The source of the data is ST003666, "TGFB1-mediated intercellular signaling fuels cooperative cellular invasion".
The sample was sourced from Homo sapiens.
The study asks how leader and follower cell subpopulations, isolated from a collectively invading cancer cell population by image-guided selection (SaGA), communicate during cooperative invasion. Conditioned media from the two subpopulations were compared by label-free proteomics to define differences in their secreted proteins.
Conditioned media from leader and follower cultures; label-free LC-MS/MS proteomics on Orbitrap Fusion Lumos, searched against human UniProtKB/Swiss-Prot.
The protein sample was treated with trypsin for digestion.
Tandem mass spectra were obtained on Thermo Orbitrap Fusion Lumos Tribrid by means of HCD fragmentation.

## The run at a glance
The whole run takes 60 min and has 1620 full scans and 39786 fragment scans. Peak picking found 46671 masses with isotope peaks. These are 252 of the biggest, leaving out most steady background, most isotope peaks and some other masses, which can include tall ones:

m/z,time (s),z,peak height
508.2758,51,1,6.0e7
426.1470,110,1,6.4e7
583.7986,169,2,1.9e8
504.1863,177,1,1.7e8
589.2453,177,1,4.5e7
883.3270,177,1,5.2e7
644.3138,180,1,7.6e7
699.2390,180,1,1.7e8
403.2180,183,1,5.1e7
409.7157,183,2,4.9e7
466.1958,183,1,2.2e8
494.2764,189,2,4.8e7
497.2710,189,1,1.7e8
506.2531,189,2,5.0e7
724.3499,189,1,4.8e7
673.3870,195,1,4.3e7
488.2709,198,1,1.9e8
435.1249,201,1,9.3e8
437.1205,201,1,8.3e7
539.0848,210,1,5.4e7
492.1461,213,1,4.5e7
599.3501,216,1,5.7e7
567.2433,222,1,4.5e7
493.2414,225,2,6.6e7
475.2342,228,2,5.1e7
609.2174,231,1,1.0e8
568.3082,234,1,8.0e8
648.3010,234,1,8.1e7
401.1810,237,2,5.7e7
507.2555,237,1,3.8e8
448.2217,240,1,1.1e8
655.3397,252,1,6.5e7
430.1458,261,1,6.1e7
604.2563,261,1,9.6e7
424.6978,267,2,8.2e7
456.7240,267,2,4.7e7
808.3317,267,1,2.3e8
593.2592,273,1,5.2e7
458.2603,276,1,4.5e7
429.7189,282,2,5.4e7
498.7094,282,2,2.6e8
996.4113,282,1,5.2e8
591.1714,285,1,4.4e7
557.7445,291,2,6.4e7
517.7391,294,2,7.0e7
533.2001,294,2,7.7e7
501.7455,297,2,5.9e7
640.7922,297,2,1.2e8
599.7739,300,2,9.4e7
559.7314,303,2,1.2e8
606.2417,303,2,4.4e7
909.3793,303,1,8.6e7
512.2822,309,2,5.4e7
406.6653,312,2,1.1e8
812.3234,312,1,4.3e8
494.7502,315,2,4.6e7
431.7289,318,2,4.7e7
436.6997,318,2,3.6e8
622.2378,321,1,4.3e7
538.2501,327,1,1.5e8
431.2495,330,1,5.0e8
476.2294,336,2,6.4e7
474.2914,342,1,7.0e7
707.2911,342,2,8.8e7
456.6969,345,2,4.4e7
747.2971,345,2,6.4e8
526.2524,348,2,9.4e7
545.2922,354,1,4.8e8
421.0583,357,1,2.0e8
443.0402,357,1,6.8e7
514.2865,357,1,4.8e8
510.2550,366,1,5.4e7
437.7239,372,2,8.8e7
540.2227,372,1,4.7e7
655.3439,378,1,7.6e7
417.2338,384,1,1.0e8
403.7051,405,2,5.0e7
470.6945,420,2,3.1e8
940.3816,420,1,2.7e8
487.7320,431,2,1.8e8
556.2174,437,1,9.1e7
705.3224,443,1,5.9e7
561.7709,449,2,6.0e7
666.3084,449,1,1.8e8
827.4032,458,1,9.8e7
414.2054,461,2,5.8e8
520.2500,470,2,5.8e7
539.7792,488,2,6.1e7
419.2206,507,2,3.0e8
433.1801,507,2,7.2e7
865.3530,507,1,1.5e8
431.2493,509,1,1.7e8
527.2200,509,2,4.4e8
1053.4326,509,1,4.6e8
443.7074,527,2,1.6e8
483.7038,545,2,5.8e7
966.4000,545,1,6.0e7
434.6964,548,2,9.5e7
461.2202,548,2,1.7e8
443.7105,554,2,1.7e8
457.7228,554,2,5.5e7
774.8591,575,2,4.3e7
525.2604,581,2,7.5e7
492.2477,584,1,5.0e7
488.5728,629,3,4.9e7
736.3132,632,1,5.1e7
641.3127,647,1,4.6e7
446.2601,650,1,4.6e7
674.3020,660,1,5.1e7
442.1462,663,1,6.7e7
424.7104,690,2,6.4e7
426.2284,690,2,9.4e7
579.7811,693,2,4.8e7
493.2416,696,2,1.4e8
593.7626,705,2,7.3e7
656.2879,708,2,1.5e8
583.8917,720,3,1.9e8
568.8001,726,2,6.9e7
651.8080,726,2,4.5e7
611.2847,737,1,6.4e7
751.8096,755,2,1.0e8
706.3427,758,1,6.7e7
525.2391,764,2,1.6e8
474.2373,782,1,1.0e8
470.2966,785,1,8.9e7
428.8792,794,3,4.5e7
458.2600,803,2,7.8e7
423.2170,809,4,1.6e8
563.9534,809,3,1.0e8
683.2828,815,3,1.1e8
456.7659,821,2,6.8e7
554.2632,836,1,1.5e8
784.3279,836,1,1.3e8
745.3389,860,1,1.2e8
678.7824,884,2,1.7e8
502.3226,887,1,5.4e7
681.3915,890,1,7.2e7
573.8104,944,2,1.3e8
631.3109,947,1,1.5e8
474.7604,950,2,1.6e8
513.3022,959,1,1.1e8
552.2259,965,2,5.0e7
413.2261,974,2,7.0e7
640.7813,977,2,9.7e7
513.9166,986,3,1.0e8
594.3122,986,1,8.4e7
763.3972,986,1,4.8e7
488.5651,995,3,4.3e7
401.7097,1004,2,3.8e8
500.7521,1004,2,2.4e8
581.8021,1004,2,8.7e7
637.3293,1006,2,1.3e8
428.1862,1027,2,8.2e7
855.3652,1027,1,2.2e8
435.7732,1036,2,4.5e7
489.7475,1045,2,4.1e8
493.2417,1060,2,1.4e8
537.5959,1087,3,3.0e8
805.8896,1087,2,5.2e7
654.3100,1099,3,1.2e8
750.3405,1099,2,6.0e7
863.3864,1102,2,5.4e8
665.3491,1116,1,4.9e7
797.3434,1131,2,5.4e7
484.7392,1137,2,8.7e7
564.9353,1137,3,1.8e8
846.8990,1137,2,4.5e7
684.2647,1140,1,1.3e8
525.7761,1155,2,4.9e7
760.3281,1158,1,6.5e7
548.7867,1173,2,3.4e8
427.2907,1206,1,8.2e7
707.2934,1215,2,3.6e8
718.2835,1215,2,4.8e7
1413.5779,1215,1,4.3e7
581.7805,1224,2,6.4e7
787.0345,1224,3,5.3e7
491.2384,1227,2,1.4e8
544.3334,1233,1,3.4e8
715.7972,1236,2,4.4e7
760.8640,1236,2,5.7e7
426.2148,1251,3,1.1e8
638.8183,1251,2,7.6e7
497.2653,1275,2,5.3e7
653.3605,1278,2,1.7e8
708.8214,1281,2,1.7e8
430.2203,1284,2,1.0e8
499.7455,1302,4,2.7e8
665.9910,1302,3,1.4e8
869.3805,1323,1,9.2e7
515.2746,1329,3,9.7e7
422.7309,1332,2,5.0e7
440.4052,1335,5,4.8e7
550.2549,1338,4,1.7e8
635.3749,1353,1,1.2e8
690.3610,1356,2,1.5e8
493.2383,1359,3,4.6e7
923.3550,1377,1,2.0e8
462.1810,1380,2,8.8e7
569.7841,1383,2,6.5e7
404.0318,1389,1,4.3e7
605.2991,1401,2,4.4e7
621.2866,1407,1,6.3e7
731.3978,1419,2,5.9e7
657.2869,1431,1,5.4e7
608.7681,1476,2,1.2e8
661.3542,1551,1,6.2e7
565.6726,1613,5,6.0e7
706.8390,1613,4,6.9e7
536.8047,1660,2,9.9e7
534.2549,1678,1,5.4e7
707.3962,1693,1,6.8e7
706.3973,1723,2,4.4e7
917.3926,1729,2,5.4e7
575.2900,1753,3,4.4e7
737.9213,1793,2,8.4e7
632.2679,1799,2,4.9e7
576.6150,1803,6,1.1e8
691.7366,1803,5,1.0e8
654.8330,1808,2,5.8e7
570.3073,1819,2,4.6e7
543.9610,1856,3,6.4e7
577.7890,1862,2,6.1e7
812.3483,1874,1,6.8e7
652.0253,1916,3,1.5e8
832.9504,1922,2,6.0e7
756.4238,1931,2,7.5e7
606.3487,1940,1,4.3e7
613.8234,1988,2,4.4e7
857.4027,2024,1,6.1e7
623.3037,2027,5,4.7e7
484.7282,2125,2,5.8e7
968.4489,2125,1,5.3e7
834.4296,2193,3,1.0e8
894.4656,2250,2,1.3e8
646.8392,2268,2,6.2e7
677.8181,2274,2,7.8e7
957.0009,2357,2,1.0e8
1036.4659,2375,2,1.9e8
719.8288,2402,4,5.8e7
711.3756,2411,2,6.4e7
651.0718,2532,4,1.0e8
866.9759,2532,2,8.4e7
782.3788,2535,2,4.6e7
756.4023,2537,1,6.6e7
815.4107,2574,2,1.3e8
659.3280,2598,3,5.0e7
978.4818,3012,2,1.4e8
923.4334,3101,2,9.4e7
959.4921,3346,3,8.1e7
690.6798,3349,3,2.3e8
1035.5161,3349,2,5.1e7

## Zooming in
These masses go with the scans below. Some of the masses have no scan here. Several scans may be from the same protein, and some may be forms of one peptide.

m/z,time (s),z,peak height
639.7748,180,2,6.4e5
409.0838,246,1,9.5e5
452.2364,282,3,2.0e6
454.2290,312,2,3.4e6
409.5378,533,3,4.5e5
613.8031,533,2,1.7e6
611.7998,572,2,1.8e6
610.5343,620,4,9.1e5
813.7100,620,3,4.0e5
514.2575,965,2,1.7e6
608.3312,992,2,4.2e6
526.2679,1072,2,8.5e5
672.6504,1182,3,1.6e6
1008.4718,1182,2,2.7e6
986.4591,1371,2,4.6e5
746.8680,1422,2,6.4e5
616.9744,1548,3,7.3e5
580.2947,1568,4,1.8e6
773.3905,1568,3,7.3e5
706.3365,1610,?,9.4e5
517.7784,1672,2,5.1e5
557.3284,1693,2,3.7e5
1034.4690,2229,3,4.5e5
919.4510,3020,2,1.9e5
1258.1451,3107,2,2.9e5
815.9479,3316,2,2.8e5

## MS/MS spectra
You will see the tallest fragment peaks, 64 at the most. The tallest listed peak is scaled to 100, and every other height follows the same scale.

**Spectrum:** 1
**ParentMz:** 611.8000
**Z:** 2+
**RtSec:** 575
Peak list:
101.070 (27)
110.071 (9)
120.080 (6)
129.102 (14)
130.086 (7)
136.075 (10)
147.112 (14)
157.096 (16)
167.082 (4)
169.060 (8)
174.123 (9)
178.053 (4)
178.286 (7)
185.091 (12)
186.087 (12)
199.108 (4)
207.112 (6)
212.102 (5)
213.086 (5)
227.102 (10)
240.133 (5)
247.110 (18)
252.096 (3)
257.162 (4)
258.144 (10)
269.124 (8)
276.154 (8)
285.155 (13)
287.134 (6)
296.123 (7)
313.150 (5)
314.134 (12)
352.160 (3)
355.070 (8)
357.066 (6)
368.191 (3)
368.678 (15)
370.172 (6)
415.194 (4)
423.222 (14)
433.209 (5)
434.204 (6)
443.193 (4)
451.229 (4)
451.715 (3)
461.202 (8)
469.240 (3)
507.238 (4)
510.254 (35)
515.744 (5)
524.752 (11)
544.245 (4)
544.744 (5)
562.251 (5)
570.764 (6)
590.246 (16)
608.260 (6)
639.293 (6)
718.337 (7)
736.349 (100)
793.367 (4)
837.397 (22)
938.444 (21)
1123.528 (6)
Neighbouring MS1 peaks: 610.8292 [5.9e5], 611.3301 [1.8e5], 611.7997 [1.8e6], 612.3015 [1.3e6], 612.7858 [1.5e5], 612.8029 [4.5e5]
Ions assigned: 147.11 y1+ +K; 276.15 y2+ +E; 423.22 y3+ +F; 510.25 y4+ +S; 639.29 y5+ +E; 736.35 y6+ +P; 368.68 y6++; 837.40 y7+ +T; 938.44 y8+ +T; 1123.53 y10+ +GQ; 157.10 b2+ +VG; 285.16 b3+ +Q; 130.09 y1-NH3+; 258.14 y2-H2O+; 718.34 y6-H2O+; 524.75 y9-H2O++; 368.19 b4-H2O+; 469.24 b5-H2O+; 129.10 a2+; 257.16 a3+; 186.09 internal GQ; 199.11 internal TP; 227.10 internal PE; 269.12 internal GQT-H2O; 287.13 internal GQT; 296.12 internal PES-H2O; 314.13 internal PES; 461.20 internal PESF; 590.25 internal PESFE; 101.07 imm(Q); 120.08 imm(F)
Peptide candidates:
  VGQTTPESFEK | near certain, 99%

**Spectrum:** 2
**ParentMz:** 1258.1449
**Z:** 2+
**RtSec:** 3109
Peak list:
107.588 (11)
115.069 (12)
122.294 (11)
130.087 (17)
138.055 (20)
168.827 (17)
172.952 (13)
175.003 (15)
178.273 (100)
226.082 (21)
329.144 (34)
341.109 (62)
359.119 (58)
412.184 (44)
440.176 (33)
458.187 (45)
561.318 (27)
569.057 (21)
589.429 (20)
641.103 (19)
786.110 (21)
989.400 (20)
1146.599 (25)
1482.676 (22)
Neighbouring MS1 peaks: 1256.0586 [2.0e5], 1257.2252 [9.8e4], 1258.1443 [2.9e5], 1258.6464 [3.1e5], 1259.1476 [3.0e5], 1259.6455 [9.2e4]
Ions assigned: 561.32 y5+; 1146.60 y11+; 359.12 b3+ +END; 458.19 b4+ +V; 130.09 y1-NH3+; 226.08 b2-H2O+; 341.11 b3-H2O+; 440.18 b4-H2O+; 329.14 internal NDV
Peptide candidates:
  ENDVIISINGQSVVSANDVSDVIK | toss-up, 60%

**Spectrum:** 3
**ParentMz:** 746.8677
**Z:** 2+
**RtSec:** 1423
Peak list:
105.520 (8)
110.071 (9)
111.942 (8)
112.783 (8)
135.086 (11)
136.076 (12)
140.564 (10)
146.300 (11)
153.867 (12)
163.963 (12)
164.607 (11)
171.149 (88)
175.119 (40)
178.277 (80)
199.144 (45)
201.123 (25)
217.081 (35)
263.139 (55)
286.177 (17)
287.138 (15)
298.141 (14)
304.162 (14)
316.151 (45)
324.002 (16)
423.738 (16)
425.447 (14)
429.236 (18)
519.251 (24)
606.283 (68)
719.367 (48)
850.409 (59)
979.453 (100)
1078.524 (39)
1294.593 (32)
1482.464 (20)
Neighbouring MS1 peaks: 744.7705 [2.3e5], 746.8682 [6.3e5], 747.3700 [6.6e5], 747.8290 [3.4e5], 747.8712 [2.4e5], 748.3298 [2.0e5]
Ions assigned: 175.12 y1+ +R; 304.16 y2+ +E; 519.25 y4+ +SQ; 606.28 y5+ +S; 719.37 y6+ +L; 850.41 y7+ +M; 979.45 y8+ +E; 1078.52 y9+ +V; 1294.59 y11+ +SE; 199.14 b2+ +VV; 286.18 b3+ +S; 287.14 y2-NH3+; 171.15 a2+; 201.12 internal LS; 217.08 internal SE; 298.14 internal VSE-H2O; 316.15 internal VSE
Peptide candidates:
  VVSEVEMLSSQER | near certain, 99%

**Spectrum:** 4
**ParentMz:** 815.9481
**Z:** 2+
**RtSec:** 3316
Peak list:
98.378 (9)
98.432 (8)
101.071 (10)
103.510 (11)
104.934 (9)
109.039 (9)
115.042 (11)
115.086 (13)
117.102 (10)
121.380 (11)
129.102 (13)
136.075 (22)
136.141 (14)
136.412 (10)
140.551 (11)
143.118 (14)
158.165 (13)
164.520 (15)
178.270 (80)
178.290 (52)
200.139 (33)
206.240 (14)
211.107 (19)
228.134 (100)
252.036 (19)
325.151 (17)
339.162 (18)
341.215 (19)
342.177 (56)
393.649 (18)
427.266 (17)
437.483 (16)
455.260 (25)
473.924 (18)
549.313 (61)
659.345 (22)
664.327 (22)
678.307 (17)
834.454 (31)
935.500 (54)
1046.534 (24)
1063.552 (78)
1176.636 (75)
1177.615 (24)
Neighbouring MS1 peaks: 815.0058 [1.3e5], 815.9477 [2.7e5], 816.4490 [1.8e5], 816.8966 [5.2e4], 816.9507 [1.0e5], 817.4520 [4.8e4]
Ions assigned: 549.31 y4+; 834.45 y7+ +AVD; 935.50 y8+ +T; 1063.55 y9+ +Q; 1176.64 y10+ +I; 228.13 b2+ +VQ; 342.18 b3+ +N; 455.26 b4+ +I; 1046.53 y9-NH3+; 211.11 b2-NH3+; 325.15 b3-NH3+; 200.14 a2+; 427.27 a4+; 101.07 imm(Q)
Peptide candidates:
  VQNIIQTAVDQFVR | near certain, 99%

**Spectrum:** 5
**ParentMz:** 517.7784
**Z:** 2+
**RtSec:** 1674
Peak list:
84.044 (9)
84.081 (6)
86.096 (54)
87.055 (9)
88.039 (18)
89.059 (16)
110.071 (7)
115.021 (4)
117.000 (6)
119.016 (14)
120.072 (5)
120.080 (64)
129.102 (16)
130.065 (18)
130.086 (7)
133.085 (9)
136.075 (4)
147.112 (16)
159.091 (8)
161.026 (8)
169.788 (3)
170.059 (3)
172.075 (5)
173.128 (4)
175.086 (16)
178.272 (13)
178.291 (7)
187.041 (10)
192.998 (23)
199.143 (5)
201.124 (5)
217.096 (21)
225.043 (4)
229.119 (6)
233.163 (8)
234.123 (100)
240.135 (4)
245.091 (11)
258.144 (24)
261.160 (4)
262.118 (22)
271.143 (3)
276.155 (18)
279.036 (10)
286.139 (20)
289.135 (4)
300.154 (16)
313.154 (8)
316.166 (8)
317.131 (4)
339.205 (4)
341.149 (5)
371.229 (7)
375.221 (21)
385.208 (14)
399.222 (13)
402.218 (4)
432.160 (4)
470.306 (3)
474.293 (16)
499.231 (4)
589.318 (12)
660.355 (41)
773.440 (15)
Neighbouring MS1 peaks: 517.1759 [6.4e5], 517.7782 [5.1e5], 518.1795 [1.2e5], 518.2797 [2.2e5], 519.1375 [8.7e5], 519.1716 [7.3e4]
Ions assigned: 147.11 y1+ +K; 276.16 y2+ +E; 375.22 y3+ +V; 474.29 y4+ +V; 589.32 y5+ +D; 660.36 y6+ +A; 773.44 y7+ +I; 262.12 b2+ +NF; 129.10 y1-H2O+; 130.09 y1-NH3+; 258.14 y2-H2O+; 245.09 b2-NH3+; 87.06 a1+; 234.12 a2+; 199.14 internal VV; 201.12 internal VE-CO; 229.12 internal VE; 233.16 internal FI-CO; 261.16 internal FI; 286.14 internal ADV; 300.15 internal IAD; 385.21 internal ADVV; 399.22 internal IADV; 84.04 imm(E-H2O); 84.08 imm(K-NH3); 86.10 imm(L/I); 88.04 imm(D); 120.08 imm(F)
Peptide candidates:
  NFIADVVEK | near certain, 99%

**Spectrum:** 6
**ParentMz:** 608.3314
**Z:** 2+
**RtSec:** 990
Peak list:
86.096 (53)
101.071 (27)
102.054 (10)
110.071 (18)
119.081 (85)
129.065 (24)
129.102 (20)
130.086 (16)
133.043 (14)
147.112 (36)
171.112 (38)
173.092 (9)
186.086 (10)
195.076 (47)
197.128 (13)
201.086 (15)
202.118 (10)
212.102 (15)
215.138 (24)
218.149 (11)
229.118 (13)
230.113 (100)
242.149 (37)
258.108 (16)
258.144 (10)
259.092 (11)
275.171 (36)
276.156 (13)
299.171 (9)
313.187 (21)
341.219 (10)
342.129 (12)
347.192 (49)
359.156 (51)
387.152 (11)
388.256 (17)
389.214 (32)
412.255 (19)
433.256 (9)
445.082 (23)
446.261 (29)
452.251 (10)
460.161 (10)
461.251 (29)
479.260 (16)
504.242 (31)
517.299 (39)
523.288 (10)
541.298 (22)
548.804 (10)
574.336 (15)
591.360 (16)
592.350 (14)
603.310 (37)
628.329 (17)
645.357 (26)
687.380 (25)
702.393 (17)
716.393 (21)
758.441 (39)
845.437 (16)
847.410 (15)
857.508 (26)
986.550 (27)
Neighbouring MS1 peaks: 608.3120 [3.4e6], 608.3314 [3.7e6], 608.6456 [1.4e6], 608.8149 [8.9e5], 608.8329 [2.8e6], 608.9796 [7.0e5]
Ions assigned: 147.11 y1+ +K; 276.16 y2+ +E; 347.19 y3+ +A; 446.26 y4+ +V; 517.30 y5+ +A; 645.36 y6+ +Q; 758.44 y7+ +L; 857.51 y8+ +V; 986.55 y9+ +E; 230.11 b2+ +TQ; 359.16 b3+ +E; 129.10 y1-H2O+; 130.09 y1-NH3+; 258.14 y2-H2O+; 628.33 y6-NH3+; 548.80 y10-H2O++; 212.10 b2-H2O+; 342.13 b3-NH3+; 202.12 a2+; 242.15 internal AVA; 299.17 internal QAV; 313.19 internal LQA; 341.22 internal VLQ; 412.26 internal VLQA; 86.10 imm(L/I); 101.07 imm(Q); 102.05 imm(E)
Peptide candidates:
  TQEVLQAVAEK | near certain, 99%
Likely interfering peptide: EIVHIQAGQC[Carbamidomethyl]GNQIGAK, 3+, precursor 608.31. Ions: 218.15 y2+; 275.17 y3+; 388.26 y4+; 479.26 b4+; 687.38 y7+; 847.41 y8+

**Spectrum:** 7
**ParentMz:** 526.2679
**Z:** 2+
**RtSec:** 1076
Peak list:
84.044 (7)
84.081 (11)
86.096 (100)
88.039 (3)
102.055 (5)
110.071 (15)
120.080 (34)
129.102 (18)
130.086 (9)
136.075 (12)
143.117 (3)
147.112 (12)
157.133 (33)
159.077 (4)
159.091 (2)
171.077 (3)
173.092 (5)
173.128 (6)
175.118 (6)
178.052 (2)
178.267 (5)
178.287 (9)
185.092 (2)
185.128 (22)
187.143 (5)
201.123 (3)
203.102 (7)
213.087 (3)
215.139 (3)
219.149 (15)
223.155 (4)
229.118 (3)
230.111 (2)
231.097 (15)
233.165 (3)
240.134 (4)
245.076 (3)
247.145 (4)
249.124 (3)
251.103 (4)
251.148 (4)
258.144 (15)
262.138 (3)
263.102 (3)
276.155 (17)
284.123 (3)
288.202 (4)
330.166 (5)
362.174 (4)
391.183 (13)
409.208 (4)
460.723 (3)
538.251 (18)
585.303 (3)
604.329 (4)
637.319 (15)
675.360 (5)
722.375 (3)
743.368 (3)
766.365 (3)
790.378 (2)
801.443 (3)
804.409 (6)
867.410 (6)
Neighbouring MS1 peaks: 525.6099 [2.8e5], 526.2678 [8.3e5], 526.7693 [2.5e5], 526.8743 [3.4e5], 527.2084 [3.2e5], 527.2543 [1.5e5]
Ions assigned: 147.11 y1+ +K; 276.16 y2+ +E; 391.18 y3+ +D; 538.25 y4+ +F; 637.32 y5+ +V; 766.37 y6+ +E; 867.41 y7+ +T; 185.13 b2+ +LA; 129.10 y1-H2O+; 130.09 y1-NH3+; 258.14 y2-H2O+; 460.72 y8-H2O++; 157.13 a2+; 173.09 internal AT; 201.12 internal EV-CO; 203.10 internal TE-CO; 213.09 internal TE-H2O; 219.15 internal VF-CO; 229.12 internal EV; 231.10 internal TE; 245.08 internal DE; 247.15 internal VF; 263.10 internal FD; 330.17 internal TEV; 362.17 internal VFD; 84.04 imm(E-H2O); 84.08 imm(K-NH3); 86.10 imm(L/I); 88.04 imm(D); 102.06 imm(E); 120.08 imm(F)
Peptide candidates:
  LATEVFDEK | near certain, 99%

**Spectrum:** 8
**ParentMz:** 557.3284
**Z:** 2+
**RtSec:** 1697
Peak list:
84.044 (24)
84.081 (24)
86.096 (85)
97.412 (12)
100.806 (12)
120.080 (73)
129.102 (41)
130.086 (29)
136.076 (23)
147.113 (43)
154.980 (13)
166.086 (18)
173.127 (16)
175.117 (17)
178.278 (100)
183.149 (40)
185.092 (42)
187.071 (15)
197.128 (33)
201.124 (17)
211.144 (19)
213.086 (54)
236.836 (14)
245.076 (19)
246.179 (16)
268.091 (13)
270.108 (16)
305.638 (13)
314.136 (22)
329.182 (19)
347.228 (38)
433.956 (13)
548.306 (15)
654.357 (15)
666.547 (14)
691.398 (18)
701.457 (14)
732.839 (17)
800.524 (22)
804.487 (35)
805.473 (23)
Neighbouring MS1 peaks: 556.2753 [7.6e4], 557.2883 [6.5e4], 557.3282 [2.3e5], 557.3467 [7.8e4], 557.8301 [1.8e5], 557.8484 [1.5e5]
Ions assigned: 147.11 y1+ +K; 246.18 y2+ +V; 347.23 y3+ +T; 701.46 y6+ +QLL; 800.52 y7+ +V; 213.09 b2+ +PD; 314.14 b3+ +T; 129.10 y1-H2O+; 130.09 y1-NH3+; 185.09 a2+; 329.18 internal TVQ; 84.04 imm(Q-NH3); 84.08 imm(K-NH3); 86.10 imm(L/I)
Peptide candidates:
  PDTVQLLTVK | near certain, 99%

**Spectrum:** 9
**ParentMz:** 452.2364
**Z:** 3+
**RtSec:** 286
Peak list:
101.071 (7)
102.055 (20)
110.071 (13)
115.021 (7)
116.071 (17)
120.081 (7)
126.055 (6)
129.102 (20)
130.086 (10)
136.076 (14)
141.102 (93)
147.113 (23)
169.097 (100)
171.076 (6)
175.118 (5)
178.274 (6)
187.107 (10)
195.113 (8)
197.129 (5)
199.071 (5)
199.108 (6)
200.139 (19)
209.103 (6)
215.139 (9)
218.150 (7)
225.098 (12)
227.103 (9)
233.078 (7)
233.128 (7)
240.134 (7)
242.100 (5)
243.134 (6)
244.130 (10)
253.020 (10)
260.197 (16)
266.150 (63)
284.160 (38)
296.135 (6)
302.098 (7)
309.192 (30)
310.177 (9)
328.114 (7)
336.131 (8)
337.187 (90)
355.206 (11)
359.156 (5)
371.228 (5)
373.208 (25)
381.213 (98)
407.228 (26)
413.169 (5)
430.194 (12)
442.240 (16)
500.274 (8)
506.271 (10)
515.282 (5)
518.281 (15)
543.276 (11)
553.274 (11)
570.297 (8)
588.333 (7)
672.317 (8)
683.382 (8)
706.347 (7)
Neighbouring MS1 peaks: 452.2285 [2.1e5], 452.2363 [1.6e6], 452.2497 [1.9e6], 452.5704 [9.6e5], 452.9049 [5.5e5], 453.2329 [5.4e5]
Ions assigned: 147.11 y1+ +K; 218.15 y2+ +A; 355.21 y3+ +H; 442.24 y4+ +S; 570.30 y5+ +Q; 683.38 y6+ +L; 244.13 b2+ +KD; 359.16 b3+ +D; 430.19 b4+ +A; 543.28 b5+ +L; 672.32 b6+ +E; 129.10 y1-H2O+; 130.09 y1-NH3+; 200.14 y2-H2O+; 553.27 y5-NH3+; 227.10 b2-NH3+; 171.08 b3-H2O++; 413.17 b4-NH3+; 515.28 a5+; 101.07 imm(Q); 102.06 imm(E); 110.07 imm(H)
Peptide candidates:
  KDDALELQSHAK | near certain, 99%

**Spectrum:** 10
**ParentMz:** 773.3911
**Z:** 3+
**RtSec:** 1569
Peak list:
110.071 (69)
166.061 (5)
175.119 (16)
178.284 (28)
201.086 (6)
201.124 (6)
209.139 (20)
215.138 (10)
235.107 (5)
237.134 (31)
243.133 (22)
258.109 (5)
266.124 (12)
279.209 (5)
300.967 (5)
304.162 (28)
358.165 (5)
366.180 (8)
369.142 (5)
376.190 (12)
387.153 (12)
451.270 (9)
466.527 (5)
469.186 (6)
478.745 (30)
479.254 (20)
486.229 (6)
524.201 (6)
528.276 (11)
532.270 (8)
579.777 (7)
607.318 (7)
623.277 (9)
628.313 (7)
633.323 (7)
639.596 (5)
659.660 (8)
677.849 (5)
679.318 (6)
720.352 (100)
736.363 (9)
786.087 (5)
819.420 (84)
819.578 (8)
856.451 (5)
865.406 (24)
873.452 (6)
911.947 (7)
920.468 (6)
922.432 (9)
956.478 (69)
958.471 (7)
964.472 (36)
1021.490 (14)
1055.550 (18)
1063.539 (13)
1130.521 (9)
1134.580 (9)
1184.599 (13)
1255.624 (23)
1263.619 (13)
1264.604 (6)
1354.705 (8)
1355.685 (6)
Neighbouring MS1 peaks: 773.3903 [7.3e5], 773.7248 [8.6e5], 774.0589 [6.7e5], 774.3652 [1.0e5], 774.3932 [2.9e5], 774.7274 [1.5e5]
Ions assigned: 175.12 y1+ +R; 304.16 y2+ +E; 532.27 y4+ +VE; 633.32 y5+ +T; 720.35 y6+ +S; 819.42 y7+ +V; 956.48 y8+ +H; 478.75 y8++; 1055.55 y9+ +V; 528.28 y9++; 1184.60 y10+ +E; 1255.62 y11+ +A; 628.31 y11++; 1354.71 y12+ +V; 677.85 y12++; 920.47 y16++; 659.66 y17+++ +H; 243.13 b2+ +IE; 479.25 b4+ +VH; 607.32 b5+ +Q; 736.36 b6+ +E; 865.41 b7+ +E; 964.47 b8+ +V; 1063.54 b9+ +V; 1134.58 b10+ +A; 1263.62 b11+ +E; 911.95 y16-NH3++; 215.14 a2+; 201.09 internal AE; 201.12 internal TV; 209.14 internal VH-CO; 237.13 internal VH; 258.11 internal QE; 266.12 internal HQ; 366.18 internal EVH; 369.14 internal QEE-H2O; 387.15 internal QEE; 110.07 imm(H)
Peptide candidates:
  IEVHQEEVVAEVHVSTVEER | near certain, 99%

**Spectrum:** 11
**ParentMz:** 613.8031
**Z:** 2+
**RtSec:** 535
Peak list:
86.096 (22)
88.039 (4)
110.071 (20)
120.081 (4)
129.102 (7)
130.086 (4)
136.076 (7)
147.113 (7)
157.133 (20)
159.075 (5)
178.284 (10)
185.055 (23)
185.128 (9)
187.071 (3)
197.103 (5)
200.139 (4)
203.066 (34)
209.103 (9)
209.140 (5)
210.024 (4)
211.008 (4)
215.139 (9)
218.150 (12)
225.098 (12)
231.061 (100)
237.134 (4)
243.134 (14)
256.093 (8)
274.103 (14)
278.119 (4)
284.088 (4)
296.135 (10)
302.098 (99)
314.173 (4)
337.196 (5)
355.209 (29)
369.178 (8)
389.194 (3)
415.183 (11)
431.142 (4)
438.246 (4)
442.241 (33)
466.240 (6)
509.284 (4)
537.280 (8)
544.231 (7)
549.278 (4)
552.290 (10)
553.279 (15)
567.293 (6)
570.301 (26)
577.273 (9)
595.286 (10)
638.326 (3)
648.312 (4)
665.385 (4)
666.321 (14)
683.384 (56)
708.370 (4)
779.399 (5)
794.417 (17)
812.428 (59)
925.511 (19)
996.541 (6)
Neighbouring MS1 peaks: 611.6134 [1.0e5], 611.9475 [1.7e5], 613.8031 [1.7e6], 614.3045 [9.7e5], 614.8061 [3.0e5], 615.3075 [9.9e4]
Relative to scan 9, the neutral mass is about 128.10 Da lighter. Shared peaks include that scan's y1+, y2+, y3+, y4+, y5+ and y6+. Moved by the same mass: scan 9's b3+ to 231.06 (b2+ here), b4+ to 302.10 (b3+ here), b5+ to 415.18 (b4+ here), b6+ to 544.23 (b5+ here).
Ions assigned: 147.11 y1+ +K; 218.15 y2+ +A; 355.21 y3+ +H; 442.24 y4+ +S; 570.30 y5+ +Q; 683.38 y6+ +L; 812.43 y7+ +E; 925.51 y8+ +L; 996.54 y9+ +A; 231.06 b2+ +DD; 302.10 b3+ +A; 415.18 b4+ +L; 544.23 b5+ +E; 129.10 y1-H2O+; 130.09 y1-NH3+; 200.14 y2-H2O+; 552.29 y5-H2O+; 553.28 y5-NH3+; 794.42 y7-H2O+; 284.09 b3-H2O+; 88.04 a1+; 203.07 a2+; 274.10 a3+; 157.13 internal AL-CO; 159.08 internal DA-CO; 185.13 internal AL; 187.07 internal DA; 197.10 internal SH-CO; 209.10 internal HA; 215.14 internal LE-CO; 225.10 internal SH; 243.13 internal LE; 296.14 internal SHA; 314.17 internal ALE; 466.24 internal LQSH; 86.10 imm(L/I); 110.07 imm(H)
Peptide candidates:
  DDALELQSHAK | near certain, 99%

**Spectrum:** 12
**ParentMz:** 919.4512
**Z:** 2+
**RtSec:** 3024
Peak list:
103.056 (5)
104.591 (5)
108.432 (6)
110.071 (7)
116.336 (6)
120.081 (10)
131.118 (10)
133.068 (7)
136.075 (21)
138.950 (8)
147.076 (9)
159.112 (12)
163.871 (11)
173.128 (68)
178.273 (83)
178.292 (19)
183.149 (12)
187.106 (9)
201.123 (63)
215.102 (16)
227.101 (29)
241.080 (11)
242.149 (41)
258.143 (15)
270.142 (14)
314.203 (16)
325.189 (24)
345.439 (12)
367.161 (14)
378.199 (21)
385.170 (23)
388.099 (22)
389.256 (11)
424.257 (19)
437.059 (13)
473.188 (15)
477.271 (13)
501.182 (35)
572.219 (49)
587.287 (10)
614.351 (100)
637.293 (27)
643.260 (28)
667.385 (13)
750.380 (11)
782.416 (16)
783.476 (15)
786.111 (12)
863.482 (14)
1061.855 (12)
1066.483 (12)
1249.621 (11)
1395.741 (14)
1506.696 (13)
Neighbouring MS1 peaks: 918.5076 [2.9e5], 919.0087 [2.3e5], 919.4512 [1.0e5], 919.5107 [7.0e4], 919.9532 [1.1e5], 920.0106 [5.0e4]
Ions assigned: 378.20 y4+; 477.27 y5+ +V; 637.29 y6+ +C[Carbamidomethyl]; 750.38 y7+ +I; 863.48 y8+ +L; 1249.62 y11+ +WEA; 215.10 b2+ +VD; 385.17 b4-H2O+; 187.11 a2+
Peptide candidates:
  VDTSVSWEALIC[Carbamidomethyl]VGSSK | very likely, 90%

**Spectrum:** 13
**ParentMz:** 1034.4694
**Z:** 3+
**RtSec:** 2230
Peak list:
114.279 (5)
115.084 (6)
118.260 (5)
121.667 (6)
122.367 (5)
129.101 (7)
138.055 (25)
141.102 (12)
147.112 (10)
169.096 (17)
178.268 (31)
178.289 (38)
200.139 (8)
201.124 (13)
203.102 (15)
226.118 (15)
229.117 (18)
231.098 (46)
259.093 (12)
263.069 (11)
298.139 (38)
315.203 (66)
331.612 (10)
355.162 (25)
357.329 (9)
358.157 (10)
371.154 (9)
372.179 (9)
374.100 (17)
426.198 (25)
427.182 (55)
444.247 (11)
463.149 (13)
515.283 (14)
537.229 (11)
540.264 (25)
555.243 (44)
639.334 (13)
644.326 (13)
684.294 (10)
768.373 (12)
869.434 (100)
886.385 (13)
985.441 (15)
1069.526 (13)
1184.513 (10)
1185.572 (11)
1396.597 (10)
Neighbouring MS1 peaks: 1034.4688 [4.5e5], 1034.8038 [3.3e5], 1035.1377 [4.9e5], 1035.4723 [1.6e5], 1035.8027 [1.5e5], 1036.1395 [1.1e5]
Ions assigned: 147.11 y1+ +K; 315.20 y3+ +PA; 444.25 y4+ +E; 515.28 y5+ +A; 644.33 y6+ +E; 869.43 y8+ +PQ; 1069.53 y10+ +AE; 231.10 b2+ +TE; 129.10 y1-H2O+; 200.14 y2-H2O+; 201.12 y2-NH3+; 886.39 b9-H2O+; 985.44 b10-H2O+; 203.10 a2+; 298.14 internal PAE; 355.16 internal EPQ; 372.18 internal EEL; 426.20 internal AEPQ; 427.18 internal PAEE; 463.15 internal EM[Oxidation]DA; 540.26 internal PAEEL; 555.24 internal PQEAE; 639.33 internal PAEELV
Peptide candidates:
  TEVEETAGSVPAEELVEM[Oxidation]DAEPQEAEPAK | very likely, 90%

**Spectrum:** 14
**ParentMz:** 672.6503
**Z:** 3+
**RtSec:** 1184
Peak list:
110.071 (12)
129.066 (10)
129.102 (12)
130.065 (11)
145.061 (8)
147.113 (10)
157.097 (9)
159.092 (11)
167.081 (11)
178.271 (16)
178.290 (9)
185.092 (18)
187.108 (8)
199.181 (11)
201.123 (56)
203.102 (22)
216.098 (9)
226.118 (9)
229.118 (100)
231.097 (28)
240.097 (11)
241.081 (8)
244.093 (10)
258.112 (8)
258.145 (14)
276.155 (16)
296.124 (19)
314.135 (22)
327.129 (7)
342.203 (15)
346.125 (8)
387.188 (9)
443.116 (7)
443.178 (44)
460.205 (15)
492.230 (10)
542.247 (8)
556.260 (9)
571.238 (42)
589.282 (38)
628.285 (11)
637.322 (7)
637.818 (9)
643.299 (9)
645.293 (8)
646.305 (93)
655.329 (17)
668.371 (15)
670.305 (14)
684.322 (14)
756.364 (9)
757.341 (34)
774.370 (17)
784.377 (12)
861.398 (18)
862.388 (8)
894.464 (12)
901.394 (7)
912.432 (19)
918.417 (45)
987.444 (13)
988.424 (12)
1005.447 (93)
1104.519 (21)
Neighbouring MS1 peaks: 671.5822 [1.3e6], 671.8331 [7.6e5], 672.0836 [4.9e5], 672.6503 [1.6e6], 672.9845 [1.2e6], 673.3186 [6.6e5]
Ions assigned: 147.11 y1+ +K; 276.16 y2+ +E; 203.10 y3++ +E; 492.23 y4+ +S; 589.28 y5+ +P; 646.31 y6+ +G; 774.37 y7+ +Q; 861.40 y8+ +S; 918.42 y9+ +G; 1005.45 y10+ +S; 1104.52 y11+ +V; 229.12 b2+ +VE; 342.20 b3+ +L; 655.33 b6+ +PSE; 784.38 b7+ +E; 912.43 b8+ +Q; 129.10 y1-H2O+; 258.15 y2-H2O+; 387.19 y3-H2O+; 757.34 y7-NH3+; 901.39 y9-NH3+; 987.44 y10-H2O+; 988.42 y10-NH3+; 637.32 b6-H2O+; 201.12 a2+; 145.06 internal SG; 157.10 internal PS-CO; 167.08 internal PS-H2O; 185.09 internal PS; 187.11 internal VS; 216.10 internal SQ; 296.12 internal PSE-H2O; 314.14 internal PSE; 346.13 internal SEE; 443.18 internal PSEE; 571.24 internal PSEEQ; 670.31 internal PSEEQV
Peptide candidates:
  VELPSEEQVSGSQGPSEEK | near certain, 99%

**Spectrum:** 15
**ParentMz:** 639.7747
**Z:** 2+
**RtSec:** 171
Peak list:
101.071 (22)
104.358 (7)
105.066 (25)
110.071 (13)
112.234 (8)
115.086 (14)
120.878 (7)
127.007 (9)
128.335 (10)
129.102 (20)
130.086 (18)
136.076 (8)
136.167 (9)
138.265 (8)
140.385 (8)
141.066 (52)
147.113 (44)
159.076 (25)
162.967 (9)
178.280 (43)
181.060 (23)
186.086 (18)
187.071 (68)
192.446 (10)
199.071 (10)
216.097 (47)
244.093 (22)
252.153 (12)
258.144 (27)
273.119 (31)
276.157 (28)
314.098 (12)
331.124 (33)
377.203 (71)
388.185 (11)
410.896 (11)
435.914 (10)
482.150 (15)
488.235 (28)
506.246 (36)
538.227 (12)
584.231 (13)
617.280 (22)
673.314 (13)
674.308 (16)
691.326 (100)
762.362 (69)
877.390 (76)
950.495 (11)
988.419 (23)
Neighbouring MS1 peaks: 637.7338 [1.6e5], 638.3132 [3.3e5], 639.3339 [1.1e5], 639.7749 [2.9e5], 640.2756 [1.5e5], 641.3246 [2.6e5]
Ions assigned: 147.11 y1+ +K; 276.16 y2+ +E; 377.20 y3+ +T; 506.25 y4+ +E; 691.33 y6+ +GQ; 762.36 y7+ +A; 877.39 y8+ +D; 187.07 b2+ +AD; 129.10 y1-H2O+; 130.09 y1-NH3+; 258.14 y2-H2O+; 488.24 y4-H2O+; 617.28 y5-NH3+; 673.31 y6-H2O+; 988.42 y9-NH3+; 538.23 y10-NH3++; 159.08 a2+; 186.09 internal GQ; 216.10 internal SQ; 244.09 internal QD; 331.12 internal DSQ; 101.07 imm(Q)
Peptide candidates:
  ADSQDAGQETEK | near certain, 99%

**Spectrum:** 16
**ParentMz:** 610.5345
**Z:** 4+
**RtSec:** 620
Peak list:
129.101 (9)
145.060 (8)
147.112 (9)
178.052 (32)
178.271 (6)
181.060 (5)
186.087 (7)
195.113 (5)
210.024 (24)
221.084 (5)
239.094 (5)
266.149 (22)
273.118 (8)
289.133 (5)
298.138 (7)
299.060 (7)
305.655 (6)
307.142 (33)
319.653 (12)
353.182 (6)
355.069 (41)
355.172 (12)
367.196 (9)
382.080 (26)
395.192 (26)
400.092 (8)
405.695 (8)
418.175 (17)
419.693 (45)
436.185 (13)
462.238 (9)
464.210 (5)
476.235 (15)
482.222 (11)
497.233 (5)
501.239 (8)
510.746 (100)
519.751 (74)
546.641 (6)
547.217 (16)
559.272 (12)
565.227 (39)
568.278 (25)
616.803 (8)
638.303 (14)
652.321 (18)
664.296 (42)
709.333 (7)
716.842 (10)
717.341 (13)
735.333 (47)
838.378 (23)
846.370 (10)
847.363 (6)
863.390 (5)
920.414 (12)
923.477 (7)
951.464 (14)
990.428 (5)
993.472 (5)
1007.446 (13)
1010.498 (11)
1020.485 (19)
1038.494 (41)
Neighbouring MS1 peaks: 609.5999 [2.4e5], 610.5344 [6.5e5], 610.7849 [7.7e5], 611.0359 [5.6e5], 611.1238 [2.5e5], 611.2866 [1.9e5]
Ions assigned: 147.11 y1+ +K; 307.14 y2+ +C[Carbamidomethyl]; 436.19 y3+ +E; 565.23 y4+ +E; 664.30 y5+ +V; 735.33 y6+ +A; 863.39 y7+ +Q; 920.41 y8+ +G; 1007.45 y9+ +S; 501.24 b4+; 638.30 b5+ +H; 319.65 b5++; 709.33 b6+ +A; 355.17 b6++; 838.38 b7+ +E; 419.69 b7++; 951.46 b8+ +I; 476.24 b8++; 1038.49 b9+ +S; 519.75 b9++; 568.28 b10++ +P; 616.80 b11++ +P; 652.32 b12++ +A; 716.84 b13++ +E; 129.10 y1-H2O+; 289.13 y2-H2O+; 418.18 y3-H2O+; 547.22 y4-H2O+; 846.37 y7-NH3+; 1020.49 b9-H2O+; 510.75 b9-H2O++; 559.27 b10-H2O++; 993.47 b19-H2O++; 1010.50 a9+; 145.06 internal SG; 186.09 internal GQ; 195.11 internal PP; 266.15 internal PPA; 273.12 internal SGQ; 298.14 internal PAE; 353.18 internal SPPA; 395.19 internal PPAE; 482.22 internal PPAES; 717.34 b13++ iso1
Peptide candidates:
  REQSHAEISPPAESGQAVEEC[Carbamidomethyl]K | near certain, 99%

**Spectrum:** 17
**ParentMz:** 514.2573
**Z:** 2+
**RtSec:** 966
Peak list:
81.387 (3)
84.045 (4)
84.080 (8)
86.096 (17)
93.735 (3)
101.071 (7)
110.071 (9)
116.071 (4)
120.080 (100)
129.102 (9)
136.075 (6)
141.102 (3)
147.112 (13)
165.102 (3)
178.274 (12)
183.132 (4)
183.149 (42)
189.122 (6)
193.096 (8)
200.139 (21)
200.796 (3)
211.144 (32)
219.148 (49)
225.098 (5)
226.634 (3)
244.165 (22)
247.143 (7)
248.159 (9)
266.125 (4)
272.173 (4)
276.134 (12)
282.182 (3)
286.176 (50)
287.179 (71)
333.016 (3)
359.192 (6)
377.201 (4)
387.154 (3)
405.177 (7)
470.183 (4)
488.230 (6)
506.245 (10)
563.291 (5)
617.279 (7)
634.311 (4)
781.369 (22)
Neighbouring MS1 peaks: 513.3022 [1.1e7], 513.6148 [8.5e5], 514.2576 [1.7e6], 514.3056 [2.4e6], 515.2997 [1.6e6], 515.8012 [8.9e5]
Ions assigned: 147.11 y1+ +K; 248.16 y2+ +T; 377.20 y3+ +E; 506.25 y4+ +E; 781.37 y6+ +FQ; 247.14 b2+ +FV; 129.10 y1-H2O+; 359.19 y3-H2O+; 488.23 y4-H2O+; 617.28 y5-NH3+; 219.15 a2+; 405.18 internal FQE; 84.05 imm(E-H2O); 84.08 imm(K-NH3); 101.07 imm(Q); 120.08 imm(F)
Peptide candidates:
  FVFQEETK | near certain, 99%

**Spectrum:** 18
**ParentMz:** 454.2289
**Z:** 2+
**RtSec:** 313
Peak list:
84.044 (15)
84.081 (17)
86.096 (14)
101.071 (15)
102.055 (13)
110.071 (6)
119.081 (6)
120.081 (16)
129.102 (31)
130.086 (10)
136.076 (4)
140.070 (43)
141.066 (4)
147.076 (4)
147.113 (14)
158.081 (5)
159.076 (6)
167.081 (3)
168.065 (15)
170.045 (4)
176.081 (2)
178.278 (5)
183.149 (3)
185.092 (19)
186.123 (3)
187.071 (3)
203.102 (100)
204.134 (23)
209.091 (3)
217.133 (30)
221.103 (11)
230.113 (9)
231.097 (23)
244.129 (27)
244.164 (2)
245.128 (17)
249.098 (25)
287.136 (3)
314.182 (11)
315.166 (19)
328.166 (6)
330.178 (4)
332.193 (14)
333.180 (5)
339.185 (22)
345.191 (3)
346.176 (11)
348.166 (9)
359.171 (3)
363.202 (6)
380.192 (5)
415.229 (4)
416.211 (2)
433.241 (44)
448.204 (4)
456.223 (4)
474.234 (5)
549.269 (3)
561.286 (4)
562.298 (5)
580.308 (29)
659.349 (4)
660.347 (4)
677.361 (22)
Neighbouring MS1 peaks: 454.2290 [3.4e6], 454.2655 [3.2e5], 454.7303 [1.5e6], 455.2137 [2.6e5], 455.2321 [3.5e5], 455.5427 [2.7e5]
Ions assigned: 147.11 y1+ +K; 204.13 y2+ +G; 332.19 y3+ +Q; 433.24 y4+ +T; 580.31 y5+ +F; 677.36 y6+ +P; 339.19 y6++; 231.10 b2+ +TE; 129.10 y1-H2O+; 130.09 y1-NH3+; 186.12 y2-H2O+; 314.18 y3-H2O+; 315.17 y3-NH3+; 415.23 y4-H2O+; 416.21 y4-NH3+; 562.30 y5-H2O+; 659.35 y6-H2O+; 330.18 y6-H2O++; 203.10 a2+; 217.13 internal PF-CO; 230.11 internal TQ; 245.13 internal PF; 287.14 internal TQG; 328.17 internal PFT-H2O; 346.18 internal PFT; 474.23 internal PFTQ; 84.04 imm(E-H2O); 84.08 imm(K-NH3); 101.07 imm(Q); 102.06 imm(E); 120.08 imm(F)
Peptide candidates:
  TEPFTQGK | near certain, 99%

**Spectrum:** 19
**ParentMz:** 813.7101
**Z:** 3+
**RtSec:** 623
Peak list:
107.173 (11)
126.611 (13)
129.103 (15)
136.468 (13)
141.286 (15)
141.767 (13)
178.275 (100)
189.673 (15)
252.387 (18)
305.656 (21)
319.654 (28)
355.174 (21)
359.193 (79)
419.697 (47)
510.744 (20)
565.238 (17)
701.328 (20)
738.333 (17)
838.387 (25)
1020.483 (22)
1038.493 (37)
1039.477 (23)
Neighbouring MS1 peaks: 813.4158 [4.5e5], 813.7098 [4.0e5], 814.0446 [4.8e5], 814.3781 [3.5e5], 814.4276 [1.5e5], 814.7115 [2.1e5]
The same neutral mass as scan 16, at another charge and at about the same time. Recurring here: that scan's b5++, b6++, b7+, b7++, b9+ and y4+.
Ions assigned: 565.24 y4+; 701.33 y13++; 319.65 b5++; 355.17 b6++ +A; 838.39 b7+ +E; 419.70 b7++; 1038.49 b9+ +IS; 129.10 y1-H2O+; 1020.48 b9-H2O+; 510.74 b9-H2O++
Peptide candidates:
  REQSHAEISPPAESGQAVEEC[Carbamidomethyl]K | toss-up, 60%

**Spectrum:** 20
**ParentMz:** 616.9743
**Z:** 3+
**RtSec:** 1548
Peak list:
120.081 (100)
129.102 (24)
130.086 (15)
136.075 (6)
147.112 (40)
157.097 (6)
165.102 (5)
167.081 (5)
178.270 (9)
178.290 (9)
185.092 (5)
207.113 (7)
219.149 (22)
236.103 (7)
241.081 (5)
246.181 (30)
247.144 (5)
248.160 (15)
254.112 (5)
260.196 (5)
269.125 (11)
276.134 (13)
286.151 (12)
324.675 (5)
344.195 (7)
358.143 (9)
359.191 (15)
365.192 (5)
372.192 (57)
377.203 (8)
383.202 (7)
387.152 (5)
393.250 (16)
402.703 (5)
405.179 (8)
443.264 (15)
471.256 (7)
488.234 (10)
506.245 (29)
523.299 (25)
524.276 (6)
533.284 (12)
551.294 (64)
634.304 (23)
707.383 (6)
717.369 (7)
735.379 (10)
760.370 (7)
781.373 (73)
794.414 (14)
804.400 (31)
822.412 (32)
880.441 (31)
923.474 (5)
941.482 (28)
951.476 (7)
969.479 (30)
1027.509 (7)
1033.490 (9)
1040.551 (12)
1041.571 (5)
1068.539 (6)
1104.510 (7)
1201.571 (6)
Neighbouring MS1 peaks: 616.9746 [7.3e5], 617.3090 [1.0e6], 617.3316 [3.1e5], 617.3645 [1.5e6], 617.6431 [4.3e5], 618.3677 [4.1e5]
Against scan 17, the neutral mass is about 821.40 Da heavier. Recurring here: that scan's y1+, y2+, y3+, y4+ and y6+. Shifted by that mass: scan 17's b2+ to 1068.54 (b10+ here).
Ions assigned: 147.11 y1+ +K; 248.16 y2+ +T; 377.20 y3+ +E; 506.25 y4+ +E; 634.30 y5+ +Q; 781.37 y6+ +F; 880.44 y7+ +V; 1027.51 y8+ +F; 1201.57 y10+ +SS; 286.15 b2+ +ER; 383.20 b3+ +P; 551.29 b5+ +PA; 324.68 b6++ +P; 735.38 b7+ +S; 822.41 b8+ +S; 969.48 b9+ +F; 1068.54 b10+ +V; 129.10 y1-H2O+; 130.09 y1-NH3+; 359.19 y3-H2O+; 488.23 y4-H2O+; 269.13 b2-NH3+; 365.19 b3-H2O+; 533.28 b5-H2O+; 717.37 b7-H2O+; 804.40 b8-H2O+; 402.70 b8-H2O++; 951.48 b9-H2O+; 523.30 a5+; 707.38 a7+; 794.41 a8+; 941.48 a9+; 1040.55 a10+; 157.10 internal PS-CO; 167.08 internal PS-H2O; 185.09 internal PS; 219.15 internal FV-CO; 247.14 internal FV; 276.13 internal FQ; 387.15 internal QEE; 405.18 internal FQE; 120.08 imm(F)
Peptide candidates:
  ERPPAPSSFVFQEETK | near certain, 99%

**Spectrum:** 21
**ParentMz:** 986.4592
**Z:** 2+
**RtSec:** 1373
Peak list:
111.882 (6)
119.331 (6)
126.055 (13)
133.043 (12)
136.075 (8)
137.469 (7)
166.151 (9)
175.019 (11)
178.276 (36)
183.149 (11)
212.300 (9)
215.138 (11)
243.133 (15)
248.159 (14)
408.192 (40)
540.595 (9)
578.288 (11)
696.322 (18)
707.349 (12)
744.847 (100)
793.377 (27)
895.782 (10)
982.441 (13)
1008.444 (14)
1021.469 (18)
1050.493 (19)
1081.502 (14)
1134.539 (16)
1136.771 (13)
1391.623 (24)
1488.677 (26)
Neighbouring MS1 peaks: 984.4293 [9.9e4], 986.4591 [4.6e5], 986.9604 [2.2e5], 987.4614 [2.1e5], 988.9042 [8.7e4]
Ions assigned: 248.16 y2+ +TK; 408.19 y3+ +C[Carbamidomethyl]; 578.29 y5+ +AV; 707.35 y6+ +E; 1021.47 y9+ +GQE; 1134.54 y10+ +L; 1391.62 y12+ +PC[Carbamidomethyl]; 696.32 y12++; 1488.68 y13+ +P; 744.85 y13++; 793.38 y14++ +P; 243.13 b2+ +LE; 215.14 a2+; 133.04 imm(C(cam))
Peptide candidates:
  LEGSPPPC[Carbamidomethyl]LGQEEAVC[Carbamidomethyl]TK | near certain, 99%

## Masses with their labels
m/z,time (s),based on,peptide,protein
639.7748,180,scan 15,ADSQDAGQETEK,AKAP12
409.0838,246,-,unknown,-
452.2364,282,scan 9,KDDALELQSHAK,AKAP12
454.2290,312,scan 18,TEPFTQGK,AKAP12
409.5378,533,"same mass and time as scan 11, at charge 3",DDALELQSHAK,AKAP12
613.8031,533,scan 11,DDALELQSHAK,AKAP12
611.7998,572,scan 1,VGQTTPESFEK,AKAP12
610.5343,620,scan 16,REQSHAEISPPAESGQAVEEC[Carbamidomethyl]K,AKAP12
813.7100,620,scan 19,REQSHAEISPPAESGQAVEEC[Carbamidomethyl]K (uncertain),"AKAP12, if the peptide is right"
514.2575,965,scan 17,FVFQEETK,AKAP12
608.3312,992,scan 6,TQEVLQAVAEK,AKAP12
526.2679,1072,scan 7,LATEVFDEK,AKAP12
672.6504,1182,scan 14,VELPSEEQVSGSQGPSEEK,AKAP12
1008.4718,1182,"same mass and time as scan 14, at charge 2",VELPSEEQVSGSQGPSEEK,AKAP12
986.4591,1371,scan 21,LEGSPPPC[Carbamidomethyl]LGQEEAVC[Carbamidomethyl]TK,AKAP12
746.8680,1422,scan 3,VVSEVEMLSSQER,AKAP12
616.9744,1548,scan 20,ERPPAPSSFVFQEETK,AKAP12
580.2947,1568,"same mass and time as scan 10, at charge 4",IEVHQEEVVAEVHVSTVEER,AKAP12
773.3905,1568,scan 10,IEVHQEEVVAEVHVSTVEER,AKAP12
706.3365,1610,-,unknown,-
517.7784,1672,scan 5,NFIADVVEK,HTRA1 (or a close relative)
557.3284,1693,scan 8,PDTVQLLTVK,AKAP12
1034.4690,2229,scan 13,TEVEETAGSVPAEELVEM[Oxidation]DAEPQEAEPAK,AKAP12
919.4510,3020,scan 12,VDTSVSWEALIC[Carbamidomethyl]VGSSK,AKAP12
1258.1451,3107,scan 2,ENDVIISINGQSVVSANDVSDVIK (uncertain),"HTRA1, if the peptide is right"
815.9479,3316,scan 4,VQNIIQTAVDQFVR,AKAP12

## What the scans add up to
- Scans 1, 3, 4, 6, 7, 8, 9, 10, 11, 12, 13, 14, 15, 16, 17, 18, 20 and 21: 18 peptides of A-kinase anchor protein 12 (AKAP12, Q02952). These scans cover residues 193-202, 245-266, 377-395, 399-427, 433-461, 496-508, 673-689, 1039-1049, 1103-1110, 1112-1122, 1219-1234, 1316-1327, 1392-1409, 1550-1563 and 1585-1596 of its 1782 residues. Scan 19 may belong here too.